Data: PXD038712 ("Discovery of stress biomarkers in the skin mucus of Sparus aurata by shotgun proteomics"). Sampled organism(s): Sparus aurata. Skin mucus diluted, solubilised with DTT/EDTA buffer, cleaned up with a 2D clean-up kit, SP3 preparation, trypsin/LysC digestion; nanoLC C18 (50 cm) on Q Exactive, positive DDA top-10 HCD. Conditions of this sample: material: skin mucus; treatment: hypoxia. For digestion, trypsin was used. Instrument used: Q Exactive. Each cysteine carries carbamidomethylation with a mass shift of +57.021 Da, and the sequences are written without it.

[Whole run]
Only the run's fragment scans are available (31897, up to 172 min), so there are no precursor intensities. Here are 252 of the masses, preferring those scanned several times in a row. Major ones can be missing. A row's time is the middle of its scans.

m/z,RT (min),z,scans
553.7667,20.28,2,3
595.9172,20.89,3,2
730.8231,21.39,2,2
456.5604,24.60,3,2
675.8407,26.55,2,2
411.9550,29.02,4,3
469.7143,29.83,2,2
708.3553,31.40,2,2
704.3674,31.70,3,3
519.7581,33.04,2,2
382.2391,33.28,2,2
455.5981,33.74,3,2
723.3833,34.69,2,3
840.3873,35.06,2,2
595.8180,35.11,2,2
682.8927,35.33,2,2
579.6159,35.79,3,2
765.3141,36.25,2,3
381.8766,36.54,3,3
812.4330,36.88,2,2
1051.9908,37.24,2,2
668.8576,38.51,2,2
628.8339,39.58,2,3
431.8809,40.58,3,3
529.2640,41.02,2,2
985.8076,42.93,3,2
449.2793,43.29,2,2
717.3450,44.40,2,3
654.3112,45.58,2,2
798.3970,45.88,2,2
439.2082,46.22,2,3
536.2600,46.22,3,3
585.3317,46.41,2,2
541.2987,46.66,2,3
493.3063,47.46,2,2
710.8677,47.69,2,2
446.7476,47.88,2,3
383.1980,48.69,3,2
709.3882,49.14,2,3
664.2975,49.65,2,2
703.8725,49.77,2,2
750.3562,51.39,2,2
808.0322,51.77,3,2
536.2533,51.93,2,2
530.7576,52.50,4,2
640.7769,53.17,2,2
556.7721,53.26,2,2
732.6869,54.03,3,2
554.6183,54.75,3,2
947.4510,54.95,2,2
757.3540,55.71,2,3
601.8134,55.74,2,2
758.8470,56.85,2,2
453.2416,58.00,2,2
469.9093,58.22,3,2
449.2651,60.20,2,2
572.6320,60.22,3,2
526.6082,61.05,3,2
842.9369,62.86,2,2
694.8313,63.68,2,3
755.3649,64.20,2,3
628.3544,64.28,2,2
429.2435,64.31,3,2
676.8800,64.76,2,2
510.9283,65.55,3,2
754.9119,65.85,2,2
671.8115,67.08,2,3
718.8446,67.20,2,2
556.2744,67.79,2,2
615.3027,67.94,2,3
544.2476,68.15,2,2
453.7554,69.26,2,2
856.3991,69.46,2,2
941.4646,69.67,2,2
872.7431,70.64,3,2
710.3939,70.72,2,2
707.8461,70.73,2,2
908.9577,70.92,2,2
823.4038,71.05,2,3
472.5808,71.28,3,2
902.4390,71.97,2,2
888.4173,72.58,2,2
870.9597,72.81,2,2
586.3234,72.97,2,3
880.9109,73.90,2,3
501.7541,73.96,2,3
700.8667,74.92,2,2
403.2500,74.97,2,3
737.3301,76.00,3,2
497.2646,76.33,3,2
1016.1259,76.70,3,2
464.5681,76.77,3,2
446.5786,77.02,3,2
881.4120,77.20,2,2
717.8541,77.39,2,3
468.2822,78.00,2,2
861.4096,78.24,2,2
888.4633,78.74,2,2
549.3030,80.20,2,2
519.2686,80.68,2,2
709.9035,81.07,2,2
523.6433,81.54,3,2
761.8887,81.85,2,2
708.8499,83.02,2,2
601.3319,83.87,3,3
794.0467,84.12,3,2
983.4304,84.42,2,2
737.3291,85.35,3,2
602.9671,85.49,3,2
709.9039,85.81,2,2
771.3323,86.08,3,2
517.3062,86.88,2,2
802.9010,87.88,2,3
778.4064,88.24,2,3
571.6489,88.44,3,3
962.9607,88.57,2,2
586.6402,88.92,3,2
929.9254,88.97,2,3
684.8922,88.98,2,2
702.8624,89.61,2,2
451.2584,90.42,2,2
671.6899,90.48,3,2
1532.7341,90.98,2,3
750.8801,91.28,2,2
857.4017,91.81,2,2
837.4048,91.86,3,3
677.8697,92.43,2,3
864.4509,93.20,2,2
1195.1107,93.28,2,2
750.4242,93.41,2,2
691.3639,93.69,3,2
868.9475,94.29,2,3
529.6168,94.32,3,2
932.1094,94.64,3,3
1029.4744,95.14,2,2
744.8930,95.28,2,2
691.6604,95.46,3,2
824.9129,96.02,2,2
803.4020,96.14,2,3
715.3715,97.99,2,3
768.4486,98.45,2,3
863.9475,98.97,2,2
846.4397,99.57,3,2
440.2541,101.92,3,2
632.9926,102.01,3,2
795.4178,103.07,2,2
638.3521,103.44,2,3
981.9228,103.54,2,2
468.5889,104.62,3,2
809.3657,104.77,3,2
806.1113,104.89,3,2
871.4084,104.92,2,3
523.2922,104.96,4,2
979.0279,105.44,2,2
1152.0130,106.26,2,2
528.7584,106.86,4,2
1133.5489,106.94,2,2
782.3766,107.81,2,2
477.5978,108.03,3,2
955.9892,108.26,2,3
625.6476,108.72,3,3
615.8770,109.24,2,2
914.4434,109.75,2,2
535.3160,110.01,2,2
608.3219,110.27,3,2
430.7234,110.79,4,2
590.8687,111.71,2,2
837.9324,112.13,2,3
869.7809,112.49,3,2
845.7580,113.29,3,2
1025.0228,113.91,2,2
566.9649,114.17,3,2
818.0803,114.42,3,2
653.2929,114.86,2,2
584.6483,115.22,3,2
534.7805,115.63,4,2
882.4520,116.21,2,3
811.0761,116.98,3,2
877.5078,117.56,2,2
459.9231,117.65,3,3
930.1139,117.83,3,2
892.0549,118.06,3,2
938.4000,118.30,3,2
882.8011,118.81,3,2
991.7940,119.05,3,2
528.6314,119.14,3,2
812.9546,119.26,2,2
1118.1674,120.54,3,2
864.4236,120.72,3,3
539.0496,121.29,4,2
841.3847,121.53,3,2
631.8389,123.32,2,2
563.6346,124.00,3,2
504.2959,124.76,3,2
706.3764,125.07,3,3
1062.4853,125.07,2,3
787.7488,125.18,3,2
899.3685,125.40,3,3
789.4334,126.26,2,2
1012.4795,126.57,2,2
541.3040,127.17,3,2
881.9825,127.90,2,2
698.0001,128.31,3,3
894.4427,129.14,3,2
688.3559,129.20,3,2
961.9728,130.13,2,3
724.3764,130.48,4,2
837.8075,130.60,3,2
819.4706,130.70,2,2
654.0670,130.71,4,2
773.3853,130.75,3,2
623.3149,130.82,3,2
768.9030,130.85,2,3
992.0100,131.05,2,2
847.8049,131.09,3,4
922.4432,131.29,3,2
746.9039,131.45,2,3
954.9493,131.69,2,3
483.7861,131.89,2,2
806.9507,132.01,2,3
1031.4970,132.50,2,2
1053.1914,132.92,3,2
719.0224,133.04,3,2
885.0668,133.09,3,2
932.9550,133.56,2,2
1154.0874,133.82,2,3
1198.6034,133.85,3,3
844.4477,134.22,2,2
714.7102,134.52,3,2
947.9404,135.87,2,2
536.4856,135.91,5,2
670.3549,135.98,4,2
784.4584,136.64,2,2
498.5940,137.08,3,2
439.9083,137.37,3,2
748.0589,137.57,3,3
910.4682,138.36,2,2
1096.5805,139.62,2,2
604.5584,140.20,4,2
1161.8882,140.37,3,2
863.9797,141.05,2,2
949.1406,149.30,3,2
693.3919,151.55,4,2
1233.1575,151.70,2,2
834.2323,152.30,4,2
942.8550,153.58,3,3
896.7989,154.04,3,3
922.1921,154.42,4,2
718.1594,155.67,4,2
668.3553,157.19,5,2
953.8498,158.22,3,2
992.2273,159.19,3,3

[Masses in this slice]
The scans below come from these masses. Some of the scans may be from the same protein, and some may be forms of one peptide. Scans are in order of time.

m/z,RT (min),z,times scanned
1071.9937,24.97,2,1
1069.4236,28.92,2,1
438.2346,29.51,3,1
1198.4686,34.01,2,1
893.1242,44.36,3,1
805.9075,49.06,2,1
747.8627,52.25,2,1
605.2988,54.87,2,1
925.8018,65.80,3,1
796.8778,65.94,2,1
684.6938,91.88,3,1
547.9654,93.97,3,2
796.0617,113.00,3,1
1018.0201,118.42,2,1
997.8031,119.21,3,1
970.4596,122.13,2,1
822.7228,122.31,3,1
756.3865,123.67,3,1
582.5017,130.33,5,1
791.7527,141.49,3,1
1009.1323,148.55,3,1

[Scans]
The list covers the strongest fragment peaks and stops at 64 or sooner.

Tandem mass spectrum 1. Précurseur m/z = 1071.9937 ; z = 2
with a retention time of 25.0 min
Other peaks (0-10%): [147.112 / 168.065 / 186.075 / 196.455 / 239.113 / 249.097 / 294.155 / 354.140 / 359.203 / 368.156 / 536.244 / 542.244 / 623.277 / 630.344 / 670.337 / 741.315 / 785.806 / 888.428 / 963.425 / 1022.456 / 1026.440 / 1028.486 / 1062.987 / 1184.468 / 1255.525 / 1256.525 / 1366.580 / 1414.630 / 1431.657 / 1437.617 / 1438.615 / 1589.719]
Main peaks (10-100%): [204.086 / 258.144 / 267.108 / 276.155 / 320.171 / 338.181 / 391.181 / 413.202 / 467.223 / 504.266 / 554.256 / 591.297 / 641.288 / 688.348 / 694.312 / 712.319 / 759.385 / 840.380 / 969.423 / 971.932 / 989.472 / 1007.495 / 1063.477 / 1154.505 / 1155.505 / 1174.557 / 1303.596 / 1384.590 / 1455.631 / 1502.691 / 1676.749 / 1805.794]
Best candidate: VTHESSAQEGQTEAPSLDEK
Confidence: very strong
Could also be: n/a
Fragment annotation:
| m/z | ion |
|---|---|
| 147.11 | y1 |
| 239.11 | int. TH |
| 249.10 | int. HE-H2O |
| 258.14 | y2-H2O |
| 267.11 | int. HE |
| 276.16 | y2 |
| 320.17 | b3-H2O |
| 338.18 | b3 |
| 354.14 | int. HES |
| 368.16 | int. THE |
| 391.18 | y3 |
| 413.20 | int. PSLD |
| 467.22 | b4 |
| 504.27 | y4 |
| 536.24 | b5-H2O |
| 542.24 | int. PSLDE |
| 554.26 | b5 |
| 591.30 | y5 |
| 623.28 | b6-H2O |
| 641.29 | b6 |
| 670.34 | y6-H2O |
| 688.35 | y6 |
| 694.31 | b7-H2O |
| 712.32 | b7 |
| 759.39 | y7 |
| 840.38 | b8 |
| 888.43 | y8 |
| 963.43 | y18-NH3^2+ |
| 969.42 | b9 |
| 971.93 | y18^2+ |
| 989.47 | y9 |
| 1022.46 | y19^2+ |
| 1026.44 | b10 |
| 1062.99 | precursor-H2O^2+ |
| 1063.48 | precursor-NH3^2+ |
| 1154.51 | b11 |
| 1155.51 | b11 M+1 |
| 1174.56 | y11 |
| 1303.60 | y12 |
| 1366.58 | b13-H2O |
| 1384.59 | b13 |
| 1414.63 | y13-NH3 |
| 1431.66 | y13 |
| 1437.62 | b14-H2O |
| 1438.62 | b14-NH3 |
| 1455.63 | b14 |
| 1502.69 | y14 |
| 1589.72 | y15 |
| 1676.75 | y16 |
| 1805.79 | y17 |

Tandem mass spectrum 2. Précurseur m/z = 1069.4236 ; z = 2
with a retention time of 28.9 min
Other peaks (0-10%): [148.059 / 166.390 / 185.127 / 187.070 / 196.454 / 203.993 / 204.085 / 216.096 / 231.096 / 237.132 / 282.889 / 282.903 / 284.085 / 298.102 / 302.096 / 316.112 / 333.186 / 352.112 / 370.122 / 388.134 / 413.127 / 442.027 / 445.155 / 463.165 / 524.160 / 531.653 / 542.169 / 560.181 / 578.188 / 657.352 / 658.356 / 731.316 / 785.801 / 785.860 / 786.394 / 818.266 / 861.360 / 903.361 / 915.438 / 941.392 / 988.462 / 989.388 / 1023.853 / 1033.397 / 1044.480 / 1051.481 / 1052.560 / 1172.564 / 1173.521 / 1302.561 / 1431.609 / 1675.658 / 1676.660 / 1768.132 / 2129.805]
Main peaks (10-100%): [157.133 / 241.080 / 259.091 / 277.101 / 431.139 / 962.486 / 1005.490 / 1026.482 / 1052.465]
Best candidate: AISQKEEEEEEEEDGEEE
Confidence: very strong
Could also be: n/a
Fragment annotation:
| m/z | ion |
|---|---|
| 148.06 | y1 |
| 157.13 | a2 |
| 185.13 | b2 |
| 259.09 | y2-H2O |
| 277.10 | y2 |
| 284.09 | int. EDG-H2O |
| 298.10 | int. GEE-H2O |
| 302.10 | int. EDG |
| 316.11 | int. GEE |
| 388.13 | y3-H2O |
| 431.14 | int. EEDG |
| 445.16 | y4-H2O |
| 463.17 | y4 |
| 560.18 | y5-H2O |
| 578.19 | y5 |
| 657.35 | b6 |
| 786.39 | b7 |
| 818.27 | y7-H2O |
| 915.44 | b8 |
| 1044.48 | b9 |
| 1173.52 | b10 |
| 1302.56 | b11 |
| 1431.61 | b12 |
| 1675.66 | b14 |
| 1676.66 | b14 M+1 |

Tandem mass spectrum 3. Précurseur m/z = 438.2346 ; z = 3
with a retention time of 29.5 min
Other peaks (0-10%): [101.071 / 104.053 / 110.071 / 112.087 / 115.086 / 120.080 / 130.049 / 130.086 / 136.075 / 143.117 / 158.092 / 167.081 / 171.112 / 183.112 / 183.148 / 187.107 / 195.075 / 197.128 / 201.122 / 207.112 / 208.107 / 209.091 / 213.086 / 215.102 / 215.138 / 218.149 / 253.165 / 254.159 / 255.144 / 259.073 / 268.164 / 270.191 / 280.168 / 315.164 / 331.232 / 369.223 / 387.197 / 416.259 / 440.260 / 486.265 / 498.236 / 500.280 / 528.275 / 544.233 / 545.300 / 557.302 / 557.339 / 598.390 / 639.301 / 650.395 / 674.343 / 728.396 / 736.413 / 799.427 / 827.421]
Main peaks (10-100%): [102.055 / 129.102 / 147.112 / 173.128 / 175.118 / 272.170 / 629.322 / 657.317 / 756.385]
Best candidate: IREEEVAVDPR
Confidence: very strong
Could also be: n/a
Fragment annotation:
| m/z | ion |
|---|---|
| 102.06 | immonium E |
| 112.09 | immonium R-NH3 |
| 143.12 | int. VA-CO |
| 158.09 | y1-NH3 |
| 171.11 | int. VA |
| 175.12 | y1 |
| 187.11 | int. VD-CO |
| 213.09 | int. DP |
| 215.10 | int. VD |
| 253.17 | b2-NH3 |
| 254.16 | y2-H2O |
| 255.14 | y2-NH3 |
| 270.19 | b2 |
| 272.17 | y2 |
| 387.20 | y3 |
| 486.27 | y4 |
| 500.28 | a4 |
| 528.28 | b4 |
| 544.23 | int. REEE |
| 557.30 | y5 |
| 629.32 | a5 |
| 639.30 | b5-H2O |
| 657.32 | b5 |
| 756.39 | b6 |
| 799.43 | a7 |
| 827.42 | b7 |

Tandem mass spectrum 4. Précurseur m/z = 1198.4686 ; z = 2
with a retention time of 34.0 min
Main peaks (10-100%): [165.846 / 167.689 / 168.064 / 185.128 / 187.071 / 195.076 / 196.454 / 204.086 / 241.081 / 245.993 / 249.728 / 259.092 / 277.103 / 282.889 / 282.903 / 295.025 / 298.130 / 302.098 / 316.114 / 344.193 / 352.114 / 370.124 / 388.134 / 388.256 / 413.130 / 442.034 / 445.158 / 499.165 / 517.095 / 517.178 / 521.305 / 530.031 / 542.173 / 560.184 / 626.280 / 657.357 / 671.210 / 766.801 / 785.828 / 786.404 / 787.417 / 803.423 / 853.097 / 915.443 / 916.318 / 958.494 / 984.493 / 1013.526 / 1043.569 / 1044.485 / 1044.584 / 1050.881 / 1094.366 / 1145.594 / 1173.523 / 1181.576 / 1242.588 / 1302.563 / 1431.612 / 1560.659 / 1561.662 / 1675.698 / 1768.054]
Against scan 2, the neutral mass is about 258.09 Da heavier. The peaks in common include scan 2's b6, b7, b8, b9, b10, b11, b12 and y2.
Best candidate: AISQKEEEEEEEEDGEEEEE
Confidence: very strong
Could also be: n/a
Fragment annotation:
| m/z | ion |
|---|---|
| 185.13 | b2 |
| 259.09 | y2-H2O |
| 277.10 | y2 |
| 302.10 | int. EDG |
| 316.11 | int. GEE |
| 344.19 | int. SQK |
| 388.13 | y3-H2O |
| 445.16 | int. GEEE |
| 517.18 | y4-H2O |
| 657.36 | b6 |
| 786.40 | b7 |
| 915.44 | b8 |
| 1044.49 | b9 |
| 1094.37 | y9 |
| 1173.52 | b10 |
| 1302.56 | b11 |
| 1431.61 | b12 |
| 1560.66 | b13 |
| 1561.66 | b13 M+1 |
| 1675.70 | b14 |

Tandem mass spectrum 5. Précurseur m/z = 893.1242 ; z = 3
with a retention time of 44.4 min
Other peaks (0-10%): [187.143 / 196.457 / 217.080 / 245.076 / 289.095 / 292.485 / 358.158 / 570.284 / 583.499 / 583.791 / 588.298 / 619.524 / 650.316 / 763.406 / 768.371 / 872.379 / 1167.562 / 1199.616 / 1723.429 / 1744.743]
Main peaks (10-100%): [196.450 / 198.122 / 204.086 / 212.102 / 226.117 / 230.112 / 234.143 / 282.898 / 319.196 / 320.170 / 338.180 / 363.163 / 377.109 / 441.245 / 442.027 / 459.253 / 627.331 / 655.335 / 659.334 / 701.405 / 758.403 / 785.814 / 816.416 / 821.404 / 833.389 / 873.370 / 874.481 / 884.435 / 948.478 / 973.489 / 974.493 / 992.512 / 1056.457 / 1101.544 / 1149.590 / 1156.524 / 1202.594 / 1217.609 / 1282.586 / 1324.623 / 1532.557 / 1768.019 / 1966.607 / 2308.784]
Best candidate: SLHPSQLTQPQTRTQSQVAEPQSK as its M+1 isotope
Confidence: moderate
Could also be: SLHPSQLTQPQ(deam)TRTQSQVAEPQSK (very weak)
Either deamidation, or the instrument picked a heavier isotope.
Fragment annotation for the first candidate:
| m/z | ion |
|---|---|
| 198.12 | int. QP-CO |
| 212.10 | int. TQ-H2O |
| 226.12 | int. QP |
| 230.11 | int. TQ |
| 234.14 | y2 |
| 320.17 | b3-H2O |
| 338.18 | b3 |
| 441.25 | y4-H2O |
| 459.25 | y4 |
| 570.28 | y5-H2O |
| 588.30 | y5 |
| 650.32 | b6 |
| 655.34 | int. PSQLTQ |
| 659.33 | y6 |
| 758.40 | y7 |
| 763.41 | b7 |
| 948.48 | y17-H2O^2+ |
| 973.49 | y9 |
| 974.49 | b9-H2O |
| 992.51 | b9 |
| 1101.54 | y10 |
| 1199.62 | b11-H2O |
| 1202.59 | y11 |
| 1217.61 | b11 |

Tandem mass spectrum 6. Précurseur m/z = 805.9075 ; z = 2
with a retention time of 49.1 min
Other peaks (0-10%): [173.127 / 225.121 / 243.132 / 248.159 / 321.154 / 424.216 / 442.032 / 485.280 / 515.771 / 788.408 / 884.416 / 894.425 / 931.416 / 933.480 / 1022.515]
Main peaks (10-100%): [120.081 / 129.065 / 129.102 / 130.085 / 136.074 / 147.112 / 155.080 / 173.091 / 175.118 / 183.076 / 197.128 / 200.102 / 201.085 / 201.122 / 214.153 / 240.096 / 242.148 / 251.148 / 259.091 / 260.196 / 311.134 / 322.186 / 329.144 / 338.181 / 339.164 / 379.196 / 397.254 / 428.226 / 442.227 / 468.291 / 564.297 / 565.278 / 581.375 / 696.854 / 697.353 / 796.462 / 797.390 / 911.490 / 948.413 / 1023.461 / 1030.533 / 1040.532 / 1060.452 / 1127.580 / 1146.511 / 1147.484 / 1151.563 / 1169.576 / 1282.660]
Best candidate: EAQIEEDSQIAHLK
Confidence: very strong
Could also be: n/a
Fragment annotation:
| m/z | ion |
|---|---|
| 129.10 | y1-H2O |
| 130.09 | y1-NH3 |
| 147.11 | y1 |
| 173.09 | a2 |
| 183.08 | b2-H2O |
| 200.10 | int. AQ |
| 201.09 | b2 |
| 214.15 | int. QI-CO |
| 225.12 | int. IE-H2O |
| 242.15 | int. QI |
| 243.13 | int. IE |
| 251.15 | int. HL |
| 259.09 | int. EE |
| 260.20 | y2 |
| 311.13 | b3-H2O |
| 322.19 | int. IAH |
| 329.14 | b3 |
| 397.25 | y3 |
| 424.22 | b4-H2O |
| 442.23 | b4 |
| 468.29 | y4 |
| 581.38 | y5 |
| 696.85 | y12-H2O^2+ |
| 697.35 | y12-NH3^2+ |
| 796.46 | y7 |
| 797.39 | precursor-NH3^2+ |
| 911.49 | y8 |
| 1022.52 | y9-H2O |
| 1040.53 | y9 |
| 1151.56 | y10-H2O |
| 1169.58 | y10 |
| 1282.66 | y11 |

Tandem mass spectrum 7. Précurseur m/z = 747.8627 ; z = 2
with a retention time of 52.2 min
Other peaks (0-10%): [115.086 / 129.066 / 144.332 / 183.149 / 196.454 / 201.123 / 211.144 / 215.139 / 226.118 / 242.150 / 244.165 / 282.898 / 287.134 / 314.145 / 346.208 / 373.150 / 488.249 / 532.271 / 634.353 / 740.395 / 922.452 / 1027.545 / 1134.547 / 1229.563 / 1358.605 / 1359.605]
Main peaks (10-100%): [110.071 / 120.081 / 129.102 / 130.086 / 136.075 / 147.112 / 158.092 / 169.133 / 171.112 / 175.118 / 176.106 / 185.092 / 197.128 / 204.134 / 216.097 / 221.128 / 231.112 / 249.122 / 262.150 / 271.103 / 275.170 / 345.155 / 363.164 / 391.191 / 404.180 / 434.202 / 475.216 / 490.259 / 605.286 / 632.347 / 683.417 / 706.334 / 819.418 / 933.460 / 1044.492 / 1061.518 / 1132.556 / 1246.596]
Best candidate: FTNAQNLTDVESR
Confidence: very strong
Could also be: n/a
Fragment annotation:
| m/z | ion |
|---|---|
| 120.08 | immonium F |
| 158.09 | y1-NH3 |
| 175.12 | y1 |
| 197.13 | int. LT-H2O |
| 215.14 | int. LT |
| 216.10 | int. TN |
| 221.13 | a2 |
| 231.11 | b2-H2O |
| 249.12 | b2 |
| 262.15 | y2 |
| 287.13 | int. TNA |
| 314.15 | int. NAQ |
| 345.16 | b3-H2O |
| 363.16 | b3 |
| 391.19 | y3 |
| 434.20 | b4 |
| 490.26 | y4 |
| 605.29 | y5 |
| 706.33 | y6 |
| 819.42 | y7 |
| 933.46 | y8 |
| 1044.49 | y9-NH3 |
| 1061.52 | y9 |
| 1132.56 | y10 |
| 1229.56 | y11-NH3 |
| 1246.60 | y11 |

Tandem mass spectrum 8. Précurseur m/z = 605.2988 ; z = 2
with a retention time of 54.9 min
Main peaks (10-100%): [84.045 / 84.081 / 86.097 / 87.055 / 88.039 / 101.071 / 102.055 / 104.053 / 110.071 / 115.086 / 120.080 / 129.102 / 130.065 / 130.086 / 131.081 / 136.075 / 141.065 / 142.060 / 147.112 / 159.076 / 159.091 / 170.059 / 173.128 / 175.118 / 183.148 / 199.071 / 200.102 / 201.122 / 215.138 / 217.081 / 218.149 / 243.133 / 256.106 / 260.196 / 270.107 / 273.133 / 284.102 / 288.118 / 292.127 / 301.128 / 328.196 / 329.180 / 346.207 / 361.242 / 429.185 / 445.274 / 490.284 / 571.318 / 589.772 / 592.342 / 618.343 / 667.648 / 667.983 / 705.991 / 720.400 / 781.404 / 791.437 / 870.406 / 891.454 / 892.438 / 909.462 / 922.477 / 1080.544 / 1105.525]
Best candidate: ASEMAQFVQAK
Confidence: very strong
Could also be: n/a
Fragment annotation:
| m/z | ion |
|---|---|
| 84.05 | immonium E-H2O |
| 84.08 | immonium K-NH3 |
| 101.07 | immonium Q |
| 102.06 | immonium E |
| 104.05 | immonium M |
| 120.08 | immonium F |
| 129.10 | y1-H2O |
| 130.09 | y1-NH3 |
| 131.08 | a2 |
| 141.07 | b2-H2O |
| 147.11 | y1 |
| 159.08 | b2 |
| 201.12 | y2-NH3 |
| 218.15 | y2 |
| 270.11 | b3-H2O |
| 288.12 | b3 |
| 328.20 | y3-H2O |
| 329.18 | y3-NH3 |
| 346.21 | y3 |
| 445.27 | y4 |
| 592.34 | y5 |
| 720.40 | y6 |
| 791.44 | y7 |
| 922.48 | y8 |

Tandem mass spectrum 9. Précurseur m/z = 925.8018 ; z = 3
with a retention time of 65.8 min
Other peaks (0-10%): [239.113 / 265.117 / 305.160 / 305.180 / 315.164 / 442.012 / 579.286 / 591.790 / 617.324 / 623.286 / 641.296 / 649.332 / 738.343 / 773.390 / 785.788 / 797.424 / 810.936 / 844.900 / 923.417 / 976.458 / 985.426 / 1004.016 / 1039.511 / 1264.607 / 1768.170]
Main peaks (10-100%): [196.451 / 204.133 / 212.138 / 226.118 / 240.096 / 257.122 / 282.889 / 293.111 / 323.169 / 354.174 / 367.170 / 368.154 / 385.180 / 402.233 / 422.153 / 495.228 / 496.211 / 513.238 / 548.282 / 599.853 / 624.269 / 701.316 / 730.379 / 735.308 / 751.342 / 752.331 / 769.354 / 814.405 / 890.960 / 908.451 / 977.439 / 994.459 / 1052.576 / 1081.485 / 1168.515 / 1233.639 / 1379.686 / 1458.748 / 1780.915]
Best candidate: unknown

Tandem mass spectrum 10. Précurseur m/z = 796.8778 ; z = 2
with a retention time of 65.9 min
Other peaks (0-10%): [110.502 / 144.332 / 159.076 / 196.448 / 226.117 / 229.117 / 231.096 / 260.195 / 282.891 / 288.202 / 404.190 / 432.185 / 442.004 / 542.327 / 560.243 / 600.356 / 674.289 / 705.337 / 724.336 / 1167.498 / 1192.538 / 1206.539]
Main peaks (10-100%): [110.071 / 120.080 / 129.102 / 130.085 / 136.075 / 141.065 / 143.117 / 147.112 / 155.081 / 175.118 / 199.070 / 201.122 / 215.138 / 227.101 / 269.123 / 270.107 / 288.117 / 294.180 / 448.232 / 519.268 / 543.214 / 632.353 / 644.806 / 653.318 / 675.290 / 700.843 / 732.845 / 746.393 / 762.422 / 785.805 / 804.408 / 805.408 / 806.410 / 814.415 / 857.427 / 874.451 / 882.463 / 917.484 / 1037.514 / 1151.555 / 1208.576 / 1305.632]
Best candidate: ASEPGNYQNIACLR
Confidence: very strong
Could also be: n/a
Fragment annotation:
| m/z | ion |
|---|---|
| 136.08 | immonium Y |
| 141.07 | b2-H2O |
| 155.08 | int. PG |
| 159.08 | b2 |
| 175.12 | y1 |
| 227.10 | int. EP |
| 269.12 | int. PGN |
| 270.11 | b3-H2O |
| 288.12 | b3 |
| 288.20 | y2 |
| 432.19 | int. PGNY |
| 448.23 | y3 |
| 519.27 | y4 |
| 560.24 | int. PGNYQ |
| 632.35 | y5 |
| 644.81 | y11-NH3^2+ |
| 653.32 | y11^2+ |
| 674.29 | int. PGNYQN |
| 746.39 | y6 |
| 857.43 | y7-NH3 |
| 874.45 | y7 |
| 1037.51 | y8 |
| 1151.56 | y9 |
| 1208.58 | y10 |
| 1305.63 | y11 |

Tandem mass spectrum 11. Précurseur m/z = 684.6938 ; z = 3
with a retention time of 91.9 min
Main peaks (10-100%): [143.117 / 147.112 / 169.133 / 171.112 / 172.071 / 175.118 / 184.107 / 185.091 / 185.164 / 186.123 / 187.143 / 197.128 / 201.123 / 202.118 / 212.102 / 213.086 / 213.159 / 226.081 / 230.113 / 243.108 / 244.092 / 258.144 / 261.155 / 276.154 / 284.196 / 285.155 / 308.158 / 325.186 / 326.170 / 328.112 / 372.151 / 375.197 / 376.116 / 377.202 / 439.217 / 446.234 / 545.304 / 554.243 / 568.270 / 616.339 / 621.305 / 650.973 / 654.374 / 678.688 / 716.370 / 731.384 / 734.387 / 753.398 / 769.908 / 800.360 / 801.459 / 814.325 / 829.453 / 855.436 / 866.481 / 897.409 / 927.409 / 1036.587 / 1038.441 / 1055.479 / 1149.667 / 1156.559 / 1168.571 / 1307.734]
Best candidate: QTIGNACGTIGLIHAVANNK
Confidence: very strong
Could also be: n/a
Fragment annotation:
| m/z | ion |
|---|---|
| 143.12 | int. IG-CO |
| 147.11 | y1 |
| 171.11 | int. IG |
| 172.07 | int. GN |
| 202.12 | a2 |
| 212.10 | b2-H2O |
| 213.09 | b2-NH3 |
| 230.11 | b2 |
| 243.11 | int. GNA |
| 261.16 | y2 |
| 285.16 | int. IGN |
| 325.19 | b3-H2O |
| 326.17 | b3-NH3 |
| 375.20 | y3 |
| 377.20 | y7^2+ |
| 446.23 | y4 |
| 545.30 | y5 |
| 568.27 | b6-NH3 |
| 616.34 | y6 |
| 654.37 | y13^2+ |
| 678.69 | precursor-H2O^3+ |
| 734.39 | y14^2+ |
| 753.40 | y7 |
| 769.91 | y15^2+ |
| 855.44 | y17^2+ |
| 866.48 | y8 |
| 1036.59 | y10 |
| 1149.67 | y11 |
| 1168.57 | b12-H2O |
| 1307.73 | y13 |
Probable co-eluting peptide: VLAVNQENEQLMEDYEK (3+), giving b2 213.16, y2 276.15, b3 284.20, y3 439.22, y4 554.24, y6 814.33, y7 927.41

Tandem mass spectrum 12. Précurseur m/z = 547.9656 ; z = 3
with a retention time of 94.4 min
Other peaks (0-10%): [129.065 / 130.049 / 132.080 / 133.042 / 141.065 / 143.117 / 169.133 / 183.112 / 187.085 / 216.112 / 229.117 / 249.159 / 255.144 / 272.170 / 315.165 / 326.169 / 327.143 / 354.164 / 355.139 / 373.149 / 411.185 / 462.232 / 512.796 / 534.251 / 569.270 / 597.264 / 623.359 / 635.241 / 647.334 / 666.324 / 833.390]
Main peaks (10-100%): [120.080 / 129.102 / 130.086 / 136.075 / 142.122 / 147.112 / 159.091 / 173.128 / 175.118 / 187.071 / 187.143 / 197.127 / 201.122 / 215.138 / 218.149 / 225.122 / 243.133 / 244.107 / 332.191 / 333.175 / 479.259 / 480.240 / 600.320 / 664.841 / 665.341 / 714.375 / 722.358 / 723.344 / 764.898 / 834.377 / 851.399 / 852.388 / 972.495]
Best candidate: ITVEARPVELMMPR
Confidence: very strong
Could also be: n/a
Fragment annotation:
| m/z | ion |
|---|---|
| 175.12 | y1 |
| 187.14 | a2 |
| 197.13 | b2-H2O |
| 215.14 | b2 |
| 255.14 | y2-NH3 |
| 272.17 | y2 |
| 326.17 | int. PVE |
| 534.25 | y4 |
| 600.32 | y10^2+ |
| 647.33 | y5 |
| 664.84 | y11^2+ |
| 665.34 | y11^2+ M+1 |
| 714.38 | y12^2+ |
| 764.90 | y13^2+ |
| 972.50 | y8 |

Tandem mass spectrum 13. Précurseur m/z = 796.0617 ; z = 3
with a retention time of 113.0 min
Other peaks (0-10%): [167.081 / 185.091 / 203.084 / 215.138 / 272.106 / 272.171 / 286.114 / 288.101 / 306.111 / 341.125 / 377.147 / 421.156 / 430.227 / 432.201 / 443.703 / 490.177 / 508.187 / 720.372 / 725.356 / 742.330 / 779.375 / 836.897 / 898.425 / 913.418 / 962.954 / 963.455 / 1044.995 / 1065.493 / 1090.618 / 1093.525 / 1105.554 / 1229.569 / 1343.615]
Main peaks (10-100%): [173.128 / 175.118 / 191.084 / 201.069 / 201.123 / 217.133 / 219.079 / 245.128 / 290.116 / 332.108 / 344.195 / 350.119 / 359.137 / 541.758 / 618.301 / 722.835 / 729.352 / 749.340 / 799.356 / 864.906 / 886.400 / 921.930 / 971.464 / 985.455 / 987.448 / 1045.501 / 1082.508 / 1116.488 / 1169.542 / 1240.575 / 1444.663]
Best candidate: VTPFVNGNITNLETHMSVCPR
Confidence: very strong
Could also be: n/a
Fragment annotation:
| m/z | ion |
|---|---|
| 173.13 | a2 |
| 175.12 | y1 |
| 201.12 | b2 |
| 272.17 | y2 |
| 286.11 | int. NGN |
| 344.20 | int. PFV |
| 432.20 | y3 |
| 443.70 | y7^2+ |
| 618.30 | y5 |
| 722.84 | y12^2+ |
| 729.35 | y19^3+ |
| 749.34 | y6 |
| 779.38 | y13^2+ |
| 864.91 | y15^2+ |
| 886.40 | y7 |
| 913.42 | y16-NH3^2+ |
| 921.93 | y16^2+ |
| 962.95 | y17-NH3^2+ |
| 963.46 | y17-NH3^2+ M+1 |
| 971.46 | y17^2+ |
| 987.45 | y8 |
| 1045.00 | y18^2+ |
| 1045.50 | y18^2+ M+1 |
| 1093.53 | y19^2+ |
| 1116.49 | y9 |
| 1229.57 | y10 |
| 1343.62 | y11 |
| 1444.66 | y12 |
Probable co-eluting peptide: MSMASPSVGSMFMAR (2+), giving b2 219.08, b3 350.12, b4 421.16, b5 508.19, y6 742.33, y7 799.36, y8 898.43, y9 985.46, y10 1082.51, y11 1169.54, y12 1240.58

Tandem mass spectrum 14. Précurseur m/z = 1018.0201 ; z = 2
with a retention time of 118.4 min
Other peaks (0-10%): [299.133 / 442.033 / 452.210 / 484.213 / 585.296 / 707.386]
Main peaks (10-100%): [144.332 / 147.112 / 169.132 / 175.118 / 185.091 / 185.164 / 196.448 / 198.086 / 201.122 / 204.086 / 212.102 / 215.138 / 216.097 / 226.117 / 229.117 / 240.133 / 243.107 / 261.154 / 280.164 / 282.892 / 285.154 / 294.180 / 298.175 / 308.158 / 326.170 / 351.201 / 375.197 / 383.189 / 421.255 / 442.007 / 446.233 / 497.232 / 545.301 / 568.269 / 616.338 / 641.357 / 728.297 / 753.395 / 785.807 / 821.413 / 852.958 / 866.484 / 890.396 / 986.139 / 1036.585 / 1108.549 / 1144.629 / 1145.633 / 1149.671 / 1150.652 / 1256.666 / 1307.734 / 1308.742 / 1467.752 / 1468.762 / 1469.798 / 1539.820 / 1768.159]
Compared with scan 11, the neutral mass is about 17.03 Da lighter. Recurring here: scan 11's y4, y5, y6, y7, y8, y10, y11 and y13.
Best candidate: (pyro)-QTIGNACGTIGLIHAVANNK
Confidence: very strong
Could also be: n/a
Fragment annotation:
| m/z | ion |
|---|---|
| 147.11 | y1 |
| 185.09 | a2 |
| 215.14 | int. TI |
| 243.11 | int. GNA |
| 261.15 | y2 |
| 285.15 | int. IGN |
| 298.18 | a3 |
| 308.16 | b3-H2O |
| 326.17 | b3 |
| 375.20 | y3 |
| 383.19 | b4 |
| 421.26 | int. GLIH |
| 446.23 | y4 |
| 497.23 | b5 |
| 545.30 | y5 |
| 568.27 | b6 |
| 616.34 | y6 |
| 728.30 | b7 |
| 753.40 | y7 |
| 866.48 | y8 |
| 1036.59 | y10 |
| 1149.67 | y11 |
| 1307.73 | y13 |
| 1308.74 | y13 M+1 |
| 1467.75 | y14 |
| 1468.76 | y14 M+1 |

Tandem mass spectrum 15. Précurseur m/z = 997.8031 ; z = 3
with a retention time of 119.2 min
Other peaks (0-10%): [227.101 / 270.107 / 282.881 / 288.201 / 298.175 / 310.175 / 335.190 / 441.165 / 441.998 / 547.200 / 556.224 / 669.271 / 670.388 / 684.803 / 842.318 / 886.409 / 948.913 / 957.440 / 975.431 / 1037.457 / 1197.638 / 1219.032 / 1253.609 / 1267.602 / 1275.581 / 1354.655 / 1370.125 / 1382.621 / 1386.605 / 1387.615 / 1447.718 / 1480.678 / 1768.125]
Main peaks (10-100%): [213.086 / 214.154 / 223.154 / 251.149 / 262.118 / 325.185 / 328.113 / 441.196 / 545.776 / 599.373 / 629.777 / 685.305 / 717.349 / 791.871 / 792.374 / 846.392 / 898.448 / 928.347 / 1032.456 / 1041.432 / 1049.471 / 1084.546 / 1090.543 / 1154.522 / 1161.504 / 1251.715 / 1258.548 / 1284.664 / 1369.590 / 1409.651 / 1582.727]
Best candidate: LLSQEEGEYFNVPVQPEGEEGNEELR
Confidence: strong
Could also be: n/a
Fragment annotation:
| m/z | ion |
|---|---|
| 288.20 | y2 |
| 325.19 | int. PVQ |
| 629.78 | y11^2+ |
| 684.80 | y12-H2O^2+ |
| 685.31 | y12-H2O^2+ M+1 |
| 717.35 | y6 |
| 791.87 | y14^2+ |
| 792.37 | y14^2+ M+1 |
| 846.39 | y7 |
| 886.41 | b8 |
| 975.43 | y8 |
| 1032.46 | y9 |
| 1049.47 | b9 |
| 1161.50 | y10 |
| 1258.55 | y11 |
| 1369.59 | y12-NH3 |
| 1386.61 | y12 |
| 1387.62 | y12 M+1 |
| 1409.65 | b12 |
| 1582.73 | y14 |

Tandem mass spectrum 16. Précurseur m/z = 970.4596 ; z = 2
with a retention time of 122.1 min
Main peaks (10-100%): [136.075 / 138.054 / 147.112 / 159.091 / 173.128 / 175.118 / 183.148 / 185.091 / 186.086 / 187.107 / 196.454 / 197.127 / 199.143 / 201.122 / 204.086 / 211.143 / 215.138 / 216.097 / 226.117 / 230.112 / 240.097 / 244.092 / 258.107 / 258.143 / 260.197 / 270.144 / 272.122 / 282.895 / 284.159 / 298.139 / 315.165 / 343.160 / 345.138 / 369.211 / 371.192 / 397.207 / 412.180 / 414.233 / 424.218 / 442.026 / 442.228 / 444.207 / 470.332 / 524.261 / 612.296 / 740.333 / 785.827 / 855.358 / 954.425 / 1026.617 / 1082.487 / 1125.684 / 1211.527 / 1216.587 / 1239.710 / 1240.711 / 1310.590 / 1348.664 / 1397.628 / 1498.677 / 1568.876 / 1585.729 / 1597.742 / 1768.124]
Best candidate: AGDVVTSVEQVDSEWYR
Confidence: very strong
Could also be: n/a
Fragment annotation:
| m/z | ion |
|---|---|
| 136.08 | immonium Y |
| 159.09 | immonium W |
| 173.13 | int. VT-CO |
| 175.12 | y1 |
| 187.11 | int. SV |
| 199.14 | int. VV |
| 201.12 | int. VT |
| 216.10 | a3 |
| 230.11 | int. EQ-CO |
| 240.10 | int. EQ-H2O |
| 244.09 | b3 |
| 258.11 | int. EQ |
| 272.12 | int. GDV |
| 315.17 | a4 |
| 343.16 | b4 |
| 371.19 | int. GDVV |
| 414.23 | a5 |
| 424.22 | b5-H2O |
| 442.23 | b5 |
| 444.21 | int. SVEQ |
| 524.26 | y3 |
| 612.30 | b7-H2O |
| 740.33 | y5 |
| 855.36 | y6 |
| 954.43 | y7 |
| 1082.49 | y8 |
| 1211.53 | y9 |
| 1310.59 | y10 |
| 1397.63 | y11 |
| 1498.68 | y12 |
| 1597.74 | y13 |

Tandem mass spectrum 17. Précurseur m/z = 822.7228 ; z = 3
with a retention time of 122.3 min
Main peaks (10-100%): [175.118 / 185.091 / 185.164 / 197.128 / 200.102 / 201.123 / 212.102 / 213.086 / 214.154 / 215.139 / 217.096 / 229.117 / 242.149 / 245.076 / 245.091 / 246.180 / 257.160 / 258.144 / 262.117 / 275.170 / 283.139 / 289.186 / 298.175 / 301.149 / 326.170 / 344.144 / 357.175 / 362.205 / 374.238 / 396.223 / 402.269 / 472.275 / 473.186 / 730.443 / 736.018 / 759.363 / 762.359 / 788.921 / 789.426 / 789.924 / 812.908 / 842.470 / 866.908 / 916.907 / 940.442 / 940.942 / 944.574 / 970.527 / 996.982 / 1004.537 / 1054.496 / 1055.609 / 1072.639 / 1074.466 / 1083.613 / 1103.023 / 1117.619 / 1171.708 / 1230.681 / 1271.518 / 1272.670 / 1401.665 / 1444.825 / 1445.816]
Best candidate: FNPDIFSPGVRFPDDSADDVQK
Confidence: strong
Could also be: n/a
Fragment annotation:
| m/z | ion |
|---|---|
| 245.09 | b2-NH3 |
| 257.16 | y2-H2O |
| 258.14 | y2-NH3 |
| 262.12 | b2 |
| 275.17 | y2 |
| 374.24 | y3 |
| 762.36 | y7 |
| 866.91 | y16^2+ |
| 940.44 | y17^2+ |
| 940.94 | y17^2+ M+1 |
| 996.98 | y18^2+ |
| 1054.50 | y19^2+ |
| 1103.02 | y20^2+ |

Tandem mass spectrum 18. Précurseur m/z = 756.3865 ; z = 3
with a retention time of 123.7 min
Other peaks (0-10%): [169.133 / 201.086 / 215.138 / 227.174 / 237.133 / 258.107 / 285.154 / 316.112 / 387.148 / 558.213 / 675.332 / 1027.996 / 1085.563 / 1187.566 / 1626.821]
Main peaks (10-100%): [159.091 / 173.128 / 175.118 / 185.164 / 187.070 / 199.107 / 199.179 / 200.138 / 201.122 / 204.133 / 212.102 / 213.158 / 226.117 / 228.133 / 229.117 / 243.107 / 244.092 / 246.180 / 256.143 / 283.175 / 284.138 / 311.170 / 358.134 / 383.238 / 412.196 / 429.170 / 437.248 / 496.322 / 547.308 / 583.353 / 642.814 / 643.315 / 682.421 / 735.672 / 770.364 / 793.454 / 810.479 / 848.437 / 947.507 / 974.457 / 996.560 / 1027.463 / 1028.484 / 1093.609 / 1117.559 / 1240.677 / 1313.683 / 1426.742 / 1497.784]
Best candidate: IVGGQDAEAGEFPWQVSLHVK
Confidence: very strong
Could also be: n/a
Fragment annotation:
| m/z | ion |
|---|---|
| 159.09 | immonium W |
| 173.13 | int. SL-CO |
| 185.16 | a2 |
| 187.07 | int. DA |
| 200.14 | int. QV-CO |
| 201.09 | int. AE |
| 201.12 | int. SL |
| 213.16 | b2 |
| 228.13 | int. QV |
| 237.13 | int. HV |
| 243.11 | int. GGQ |
| 244.09 | int. QD |
| 246.18 | y2 |
| 256.14 | int. PW-CO |
| 258.11 | int. EAG |
| 283.18 | y5-H2O^2+ |
| 284.14 | int. PW |
| 316.11 | int. DAE |
| 358.13 | int. GGQD |
| 383.24 | y3 |
| 387.15 | int. DAEA |
| 412.20 | int. PWQ |
| 437.25 | b5-H2O |
| 496.32 | y4 |
| 547.31 | y9^2+ |
| 583.35 | y5 |
| 682.42 | y6 |
| 770.36 | b8 |
| 793.45 | y7-NH3 |
| 810.48 | y7 |
| 996.56 | y8 |
| 1027.46 | b11 |
| 1028.00 | y19^2+ |
| 1093.61 | y9 |
| 1240.68 | y10 |
| 1426.74 | y12 |
| 1497.78 | y13 |
| 1626.82 | y14 |

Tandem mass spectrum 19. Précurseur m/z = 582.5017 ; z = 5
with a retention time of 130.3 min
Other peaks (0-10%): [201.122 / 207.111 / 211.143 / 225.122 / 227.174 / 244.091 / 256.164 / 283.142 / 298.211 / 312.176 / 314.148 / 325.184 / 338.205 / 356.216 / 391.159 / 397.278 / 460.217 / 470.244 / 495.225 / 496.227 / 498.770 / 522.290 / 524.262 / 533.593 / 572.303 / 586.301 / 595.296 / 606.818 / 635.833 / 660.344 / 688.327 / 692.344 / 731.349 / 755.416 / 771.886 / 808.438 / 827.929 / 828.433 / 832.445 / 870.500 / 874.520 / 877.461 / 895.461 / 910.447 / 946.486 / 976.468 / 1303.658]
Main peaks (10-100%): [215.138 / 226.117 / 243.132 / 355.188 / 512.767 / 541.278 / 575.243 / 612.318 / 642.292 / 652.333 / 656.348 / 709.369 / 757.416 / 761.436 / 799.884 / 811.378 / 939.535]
Best candidate: ELLPSFQDPQVLTHPGGHFVPAASAHR
Confidence: strong
Could also be: n/a
Fragment annotation:
| m/z | ion |
|---|---|
| 211.14 | int. LP |
| 215.14 | a2 |
| 225.12 | b2-H2O |
| 226.12 | int. PQ |
| 227.17 | int. LL |
| 243.13 | b2 |
| 244.09 | int. QD |
| 312.18 | y2 |
| 325.18 | int. PQV |
| 338.21 | b3-H2O |
| 355.19 | y7^2+ |
| 356.22 | b3 |
| 391.16 | int. FQD |
| 460.22 | int. PSFQ |
| 470.24 | y4 |
| 496.23 | int. PGGHF |
| 522.29 | b5-H2O |
| 541.28 | y5 |
| 575.24 | int. PSFQD |
| 595.30 | y6-NH3 |
| 612.32 | y6 |
| 652.33 | y13^2+ |
| 660.34 | y19^3+ |
| 692.34 | y7-NH3 |
| 709.37 | y7 |
| 808.44 | y8 |
| 827.93 | y16^2+ |
| 828.43 | y16^2+ M+1 |
| 877.46 | y17^2+ |
| 1303.66 | y13 |

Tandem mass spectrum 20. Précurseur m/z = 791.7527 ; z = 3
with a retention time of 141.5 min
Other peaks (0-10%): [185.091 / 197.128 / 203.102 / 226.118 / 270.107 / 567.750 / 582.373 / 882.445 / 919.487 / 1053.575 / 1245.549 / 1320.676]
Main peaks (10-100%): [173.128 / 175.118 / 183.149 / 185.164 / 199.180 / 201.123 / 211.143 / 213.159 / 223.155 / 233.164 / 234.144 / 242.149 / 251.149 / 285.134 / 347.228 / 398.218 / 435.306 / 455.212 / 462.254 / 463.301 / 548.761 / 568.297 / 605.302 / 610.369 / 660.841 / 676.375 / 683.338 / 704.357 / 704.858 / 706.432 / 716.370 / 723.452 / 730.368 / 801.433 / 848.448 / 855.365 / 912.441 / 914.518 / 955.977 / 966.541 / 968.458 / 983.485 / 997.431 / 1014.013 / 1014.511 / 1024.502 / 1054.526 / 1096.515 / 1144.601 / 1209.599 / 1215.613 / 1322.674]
Best candidate: VLLHFIQDSPGDHLPLEDISK
Confidence: very strong
Could also be: n/a
Fragment annotation:
| m/z | ion |
|---|---|
| 173.13 | int. IS-CO |
| 183.15 | int. LP-CO |
| 185.09 | int. SP |
| 185.16 | a2 |
| 201.12 | int. IS |
| 211.14 | int. LP |
| 213.16 | b2 |
| 223.16 | int. LH-CO |
| 234.14 | y2 |
| 242.15 | int. IQ |
| 251.15 | int. LH |
| 270.11 | int. PGD |
| 285.13 | int. HF |
| 347.23 | y3 |
| 398.22 | int. LHF |
| 435.31 | a4 |
| 455.21 | int. PLED |
| 462.25 | y4 |
| 463.30 | b4 |
| 568.30 | int. PLEDI |
| 582.37 | a5 |
| 610.37 | b5 |
| 660.84 | y12^2+ |
| 683.34 | y18^3+ |
| 704.36 | y13^2+ |
| 704.86 | y13^2+ M+1 |
| 723.45 | b6 |
| 730.37 | b13^2+ |
| 801.43 | y7 |
| 882.45 | y16^2+ |
| 914.52 | y8 |
| 955.98 | y17^2+ |
| 966.54 | b8 |
| 1014.01 | b18^2+ |
| 1014.51 | b18^2+ M+1 |
| 1024.50 | y18^2+ |
| 1053.58 | b9 |
| 1320.68 | y12 |
| 1322.67 | b12 |

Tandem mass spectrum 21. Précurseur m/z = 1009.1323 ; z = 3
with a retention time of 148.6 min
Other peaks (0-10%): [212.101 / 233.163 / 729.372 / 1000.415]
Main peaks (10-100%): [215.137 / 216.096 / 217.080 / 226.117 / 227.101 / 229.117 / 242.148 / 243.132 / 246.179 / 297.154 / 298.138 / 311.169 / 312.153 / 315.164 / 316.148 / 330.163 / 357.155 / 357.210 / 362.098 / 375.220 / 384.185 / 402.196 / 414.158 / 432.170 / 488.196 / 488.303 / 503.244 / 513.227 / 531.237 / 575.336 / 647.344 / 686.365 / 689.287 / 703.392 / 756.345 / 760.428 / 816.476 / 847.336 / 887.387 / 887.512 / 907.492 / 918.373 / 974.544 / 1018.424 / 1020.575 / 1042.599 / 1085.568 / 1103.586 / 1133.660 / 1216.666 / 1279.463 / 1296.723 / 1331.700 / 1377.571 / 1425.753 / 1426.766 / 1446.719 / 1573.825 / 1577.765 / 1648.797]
Best candidate: VSQSEPQMMSSNAAMDDLESALQSLEVK
Confidence: very strong
Could also be: n/a
Fragment annotation:
| m/z | ion |
|---|---|
| 215.14 | int. LE-CO |
| 216.10 | int. SQ |
| 217.08 | int. SE |
| 226.12 | int. PQ |
| 227.10 | int. EP |
| 229.12 | int. DL |
| 242.15 | int. LQ |
| 243.13 | int. LE |
| 246.18 | y2 |
| 297.15 | b3-H2O |
| 298.14 | b3-NH3 |
| 312.15 | int. LES-H2O |
| 315.16 | b3 |
| 330.16 | int. LES |
| 357.16 | int. PQM |
| 357.21 | y3-H2O |
| 362.10 | int. MDD |
| 375.22 | y3 |
| 384.19 | b4-H2O |
| 402.20 | b4 |
| 432.17 | int. SQSE |
| 488.20 | int. PQMM |
| 488.30 | y4 |
| 503.24 | a5 |
| 513.23 | b5-H2O |
| 531.24 | b5 |
| 575.34 | y5 |
| 686.37 | y6-NH3 |
| 703.39 | y6 |
| 756.35 | b7 |
| 816.48 | y7 |
| 887.39 | b8 |
| 887.51 | y8 |
| 974.54 | y9 |
| 1000.42 | b9-H2O |
| 1018.42 | b9 |
| 1085.57 | y10-H2O |
| 1103.59 | y10 |
| 1216.67 | y11 |
| 1331.70 | y12 |
| 1377.57 | b13 |
| 1446.72 | y13 |
| 1577.77 | y14 |
| 1648.80 | y15 |

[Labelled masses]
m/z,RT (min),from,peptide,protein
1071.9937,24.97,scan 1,VTHESSAQEGQTEAPSLDEK,UCHL3
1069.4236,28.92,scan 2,AISQKEEEEEEEEDGEEE,IFI35
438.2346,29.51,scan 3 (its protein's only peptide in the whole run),IREEEVAVDPR,nolc1 (rests on one peptide)
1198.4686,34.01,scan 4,AISQKEEEEEEEEDGEEEEE,IFI35
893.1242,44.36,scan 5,SLHPSQLTQPQTRTQSQVAEPQSK as its M+1 isotope (uncertain),CGNL1
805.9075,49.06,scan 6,EAQIEEDSQIAHLK,IFI35
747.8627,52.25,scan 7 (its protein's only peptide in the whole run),FTNAQNLTDVESR,KIFBP (rests on one peptide)
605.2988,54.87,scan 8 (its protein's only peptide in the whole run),ASEMAQFVQAK,svild (rests on one peptide)
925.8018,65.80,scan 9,not assigned,-
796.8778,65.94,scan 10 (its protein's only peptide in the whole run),ASEPGNYQNIACLR,METTL1 (rests on one peptide)
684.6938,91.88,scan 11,QTIGNACGTIGLIHAVANNK,UCHL3
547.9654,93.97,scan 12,ITVEARPVELMMPR,IFI35
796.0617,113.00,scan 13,VTPFVNGNITNLETHMSVCPR,IFI35
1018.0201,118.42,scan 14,(pyro)-QTIGNACGTIGLIHAVANNK,UCHL3
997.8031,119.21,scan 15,LLSQEEGEYFNVPVQPEGEEGNEELR,PRKCB
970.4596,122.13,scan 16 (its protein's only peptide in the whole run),AGDVVTSVEQVDSEWYR,SH3D19 (rests on one peptide)
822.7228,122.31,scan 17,FNPDIFSPGVRFPDDSADDVQK,CLUH
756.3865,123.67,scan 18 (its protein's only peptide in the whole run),IVGGQDAEAGEFPWQVSLHVK,st14a (rests on one peptide)
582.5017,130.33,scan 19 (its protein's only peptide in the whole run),ELLPSFQDPQVLTHPGGHFVPAASAHR,OVCA2 (rests on one peptide)
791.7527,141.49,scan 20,VLLHFIQDSPGDHLPLEDISK,prxl2b
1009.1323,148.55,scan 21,VSQSEPQMMSSNAAMDDLESALQSLEVK,FERMT3

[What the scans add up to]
- Scans 1, 11 and 14: 2 peptides of Ubiquitin carboxyl-terminal hydrolase (UCHL3, A0A2R2YUM4). These scans cover residues 89-108 and 146-165 of its 232 residues.
- Scans 2, 4, 6, 12 and 13: 5 peptides of Interferon-induced protein 35 (IFI35, A0A671X926). These scans cover residues 104-117, 190-203, 291-311 and 363-382 of its 383 residues.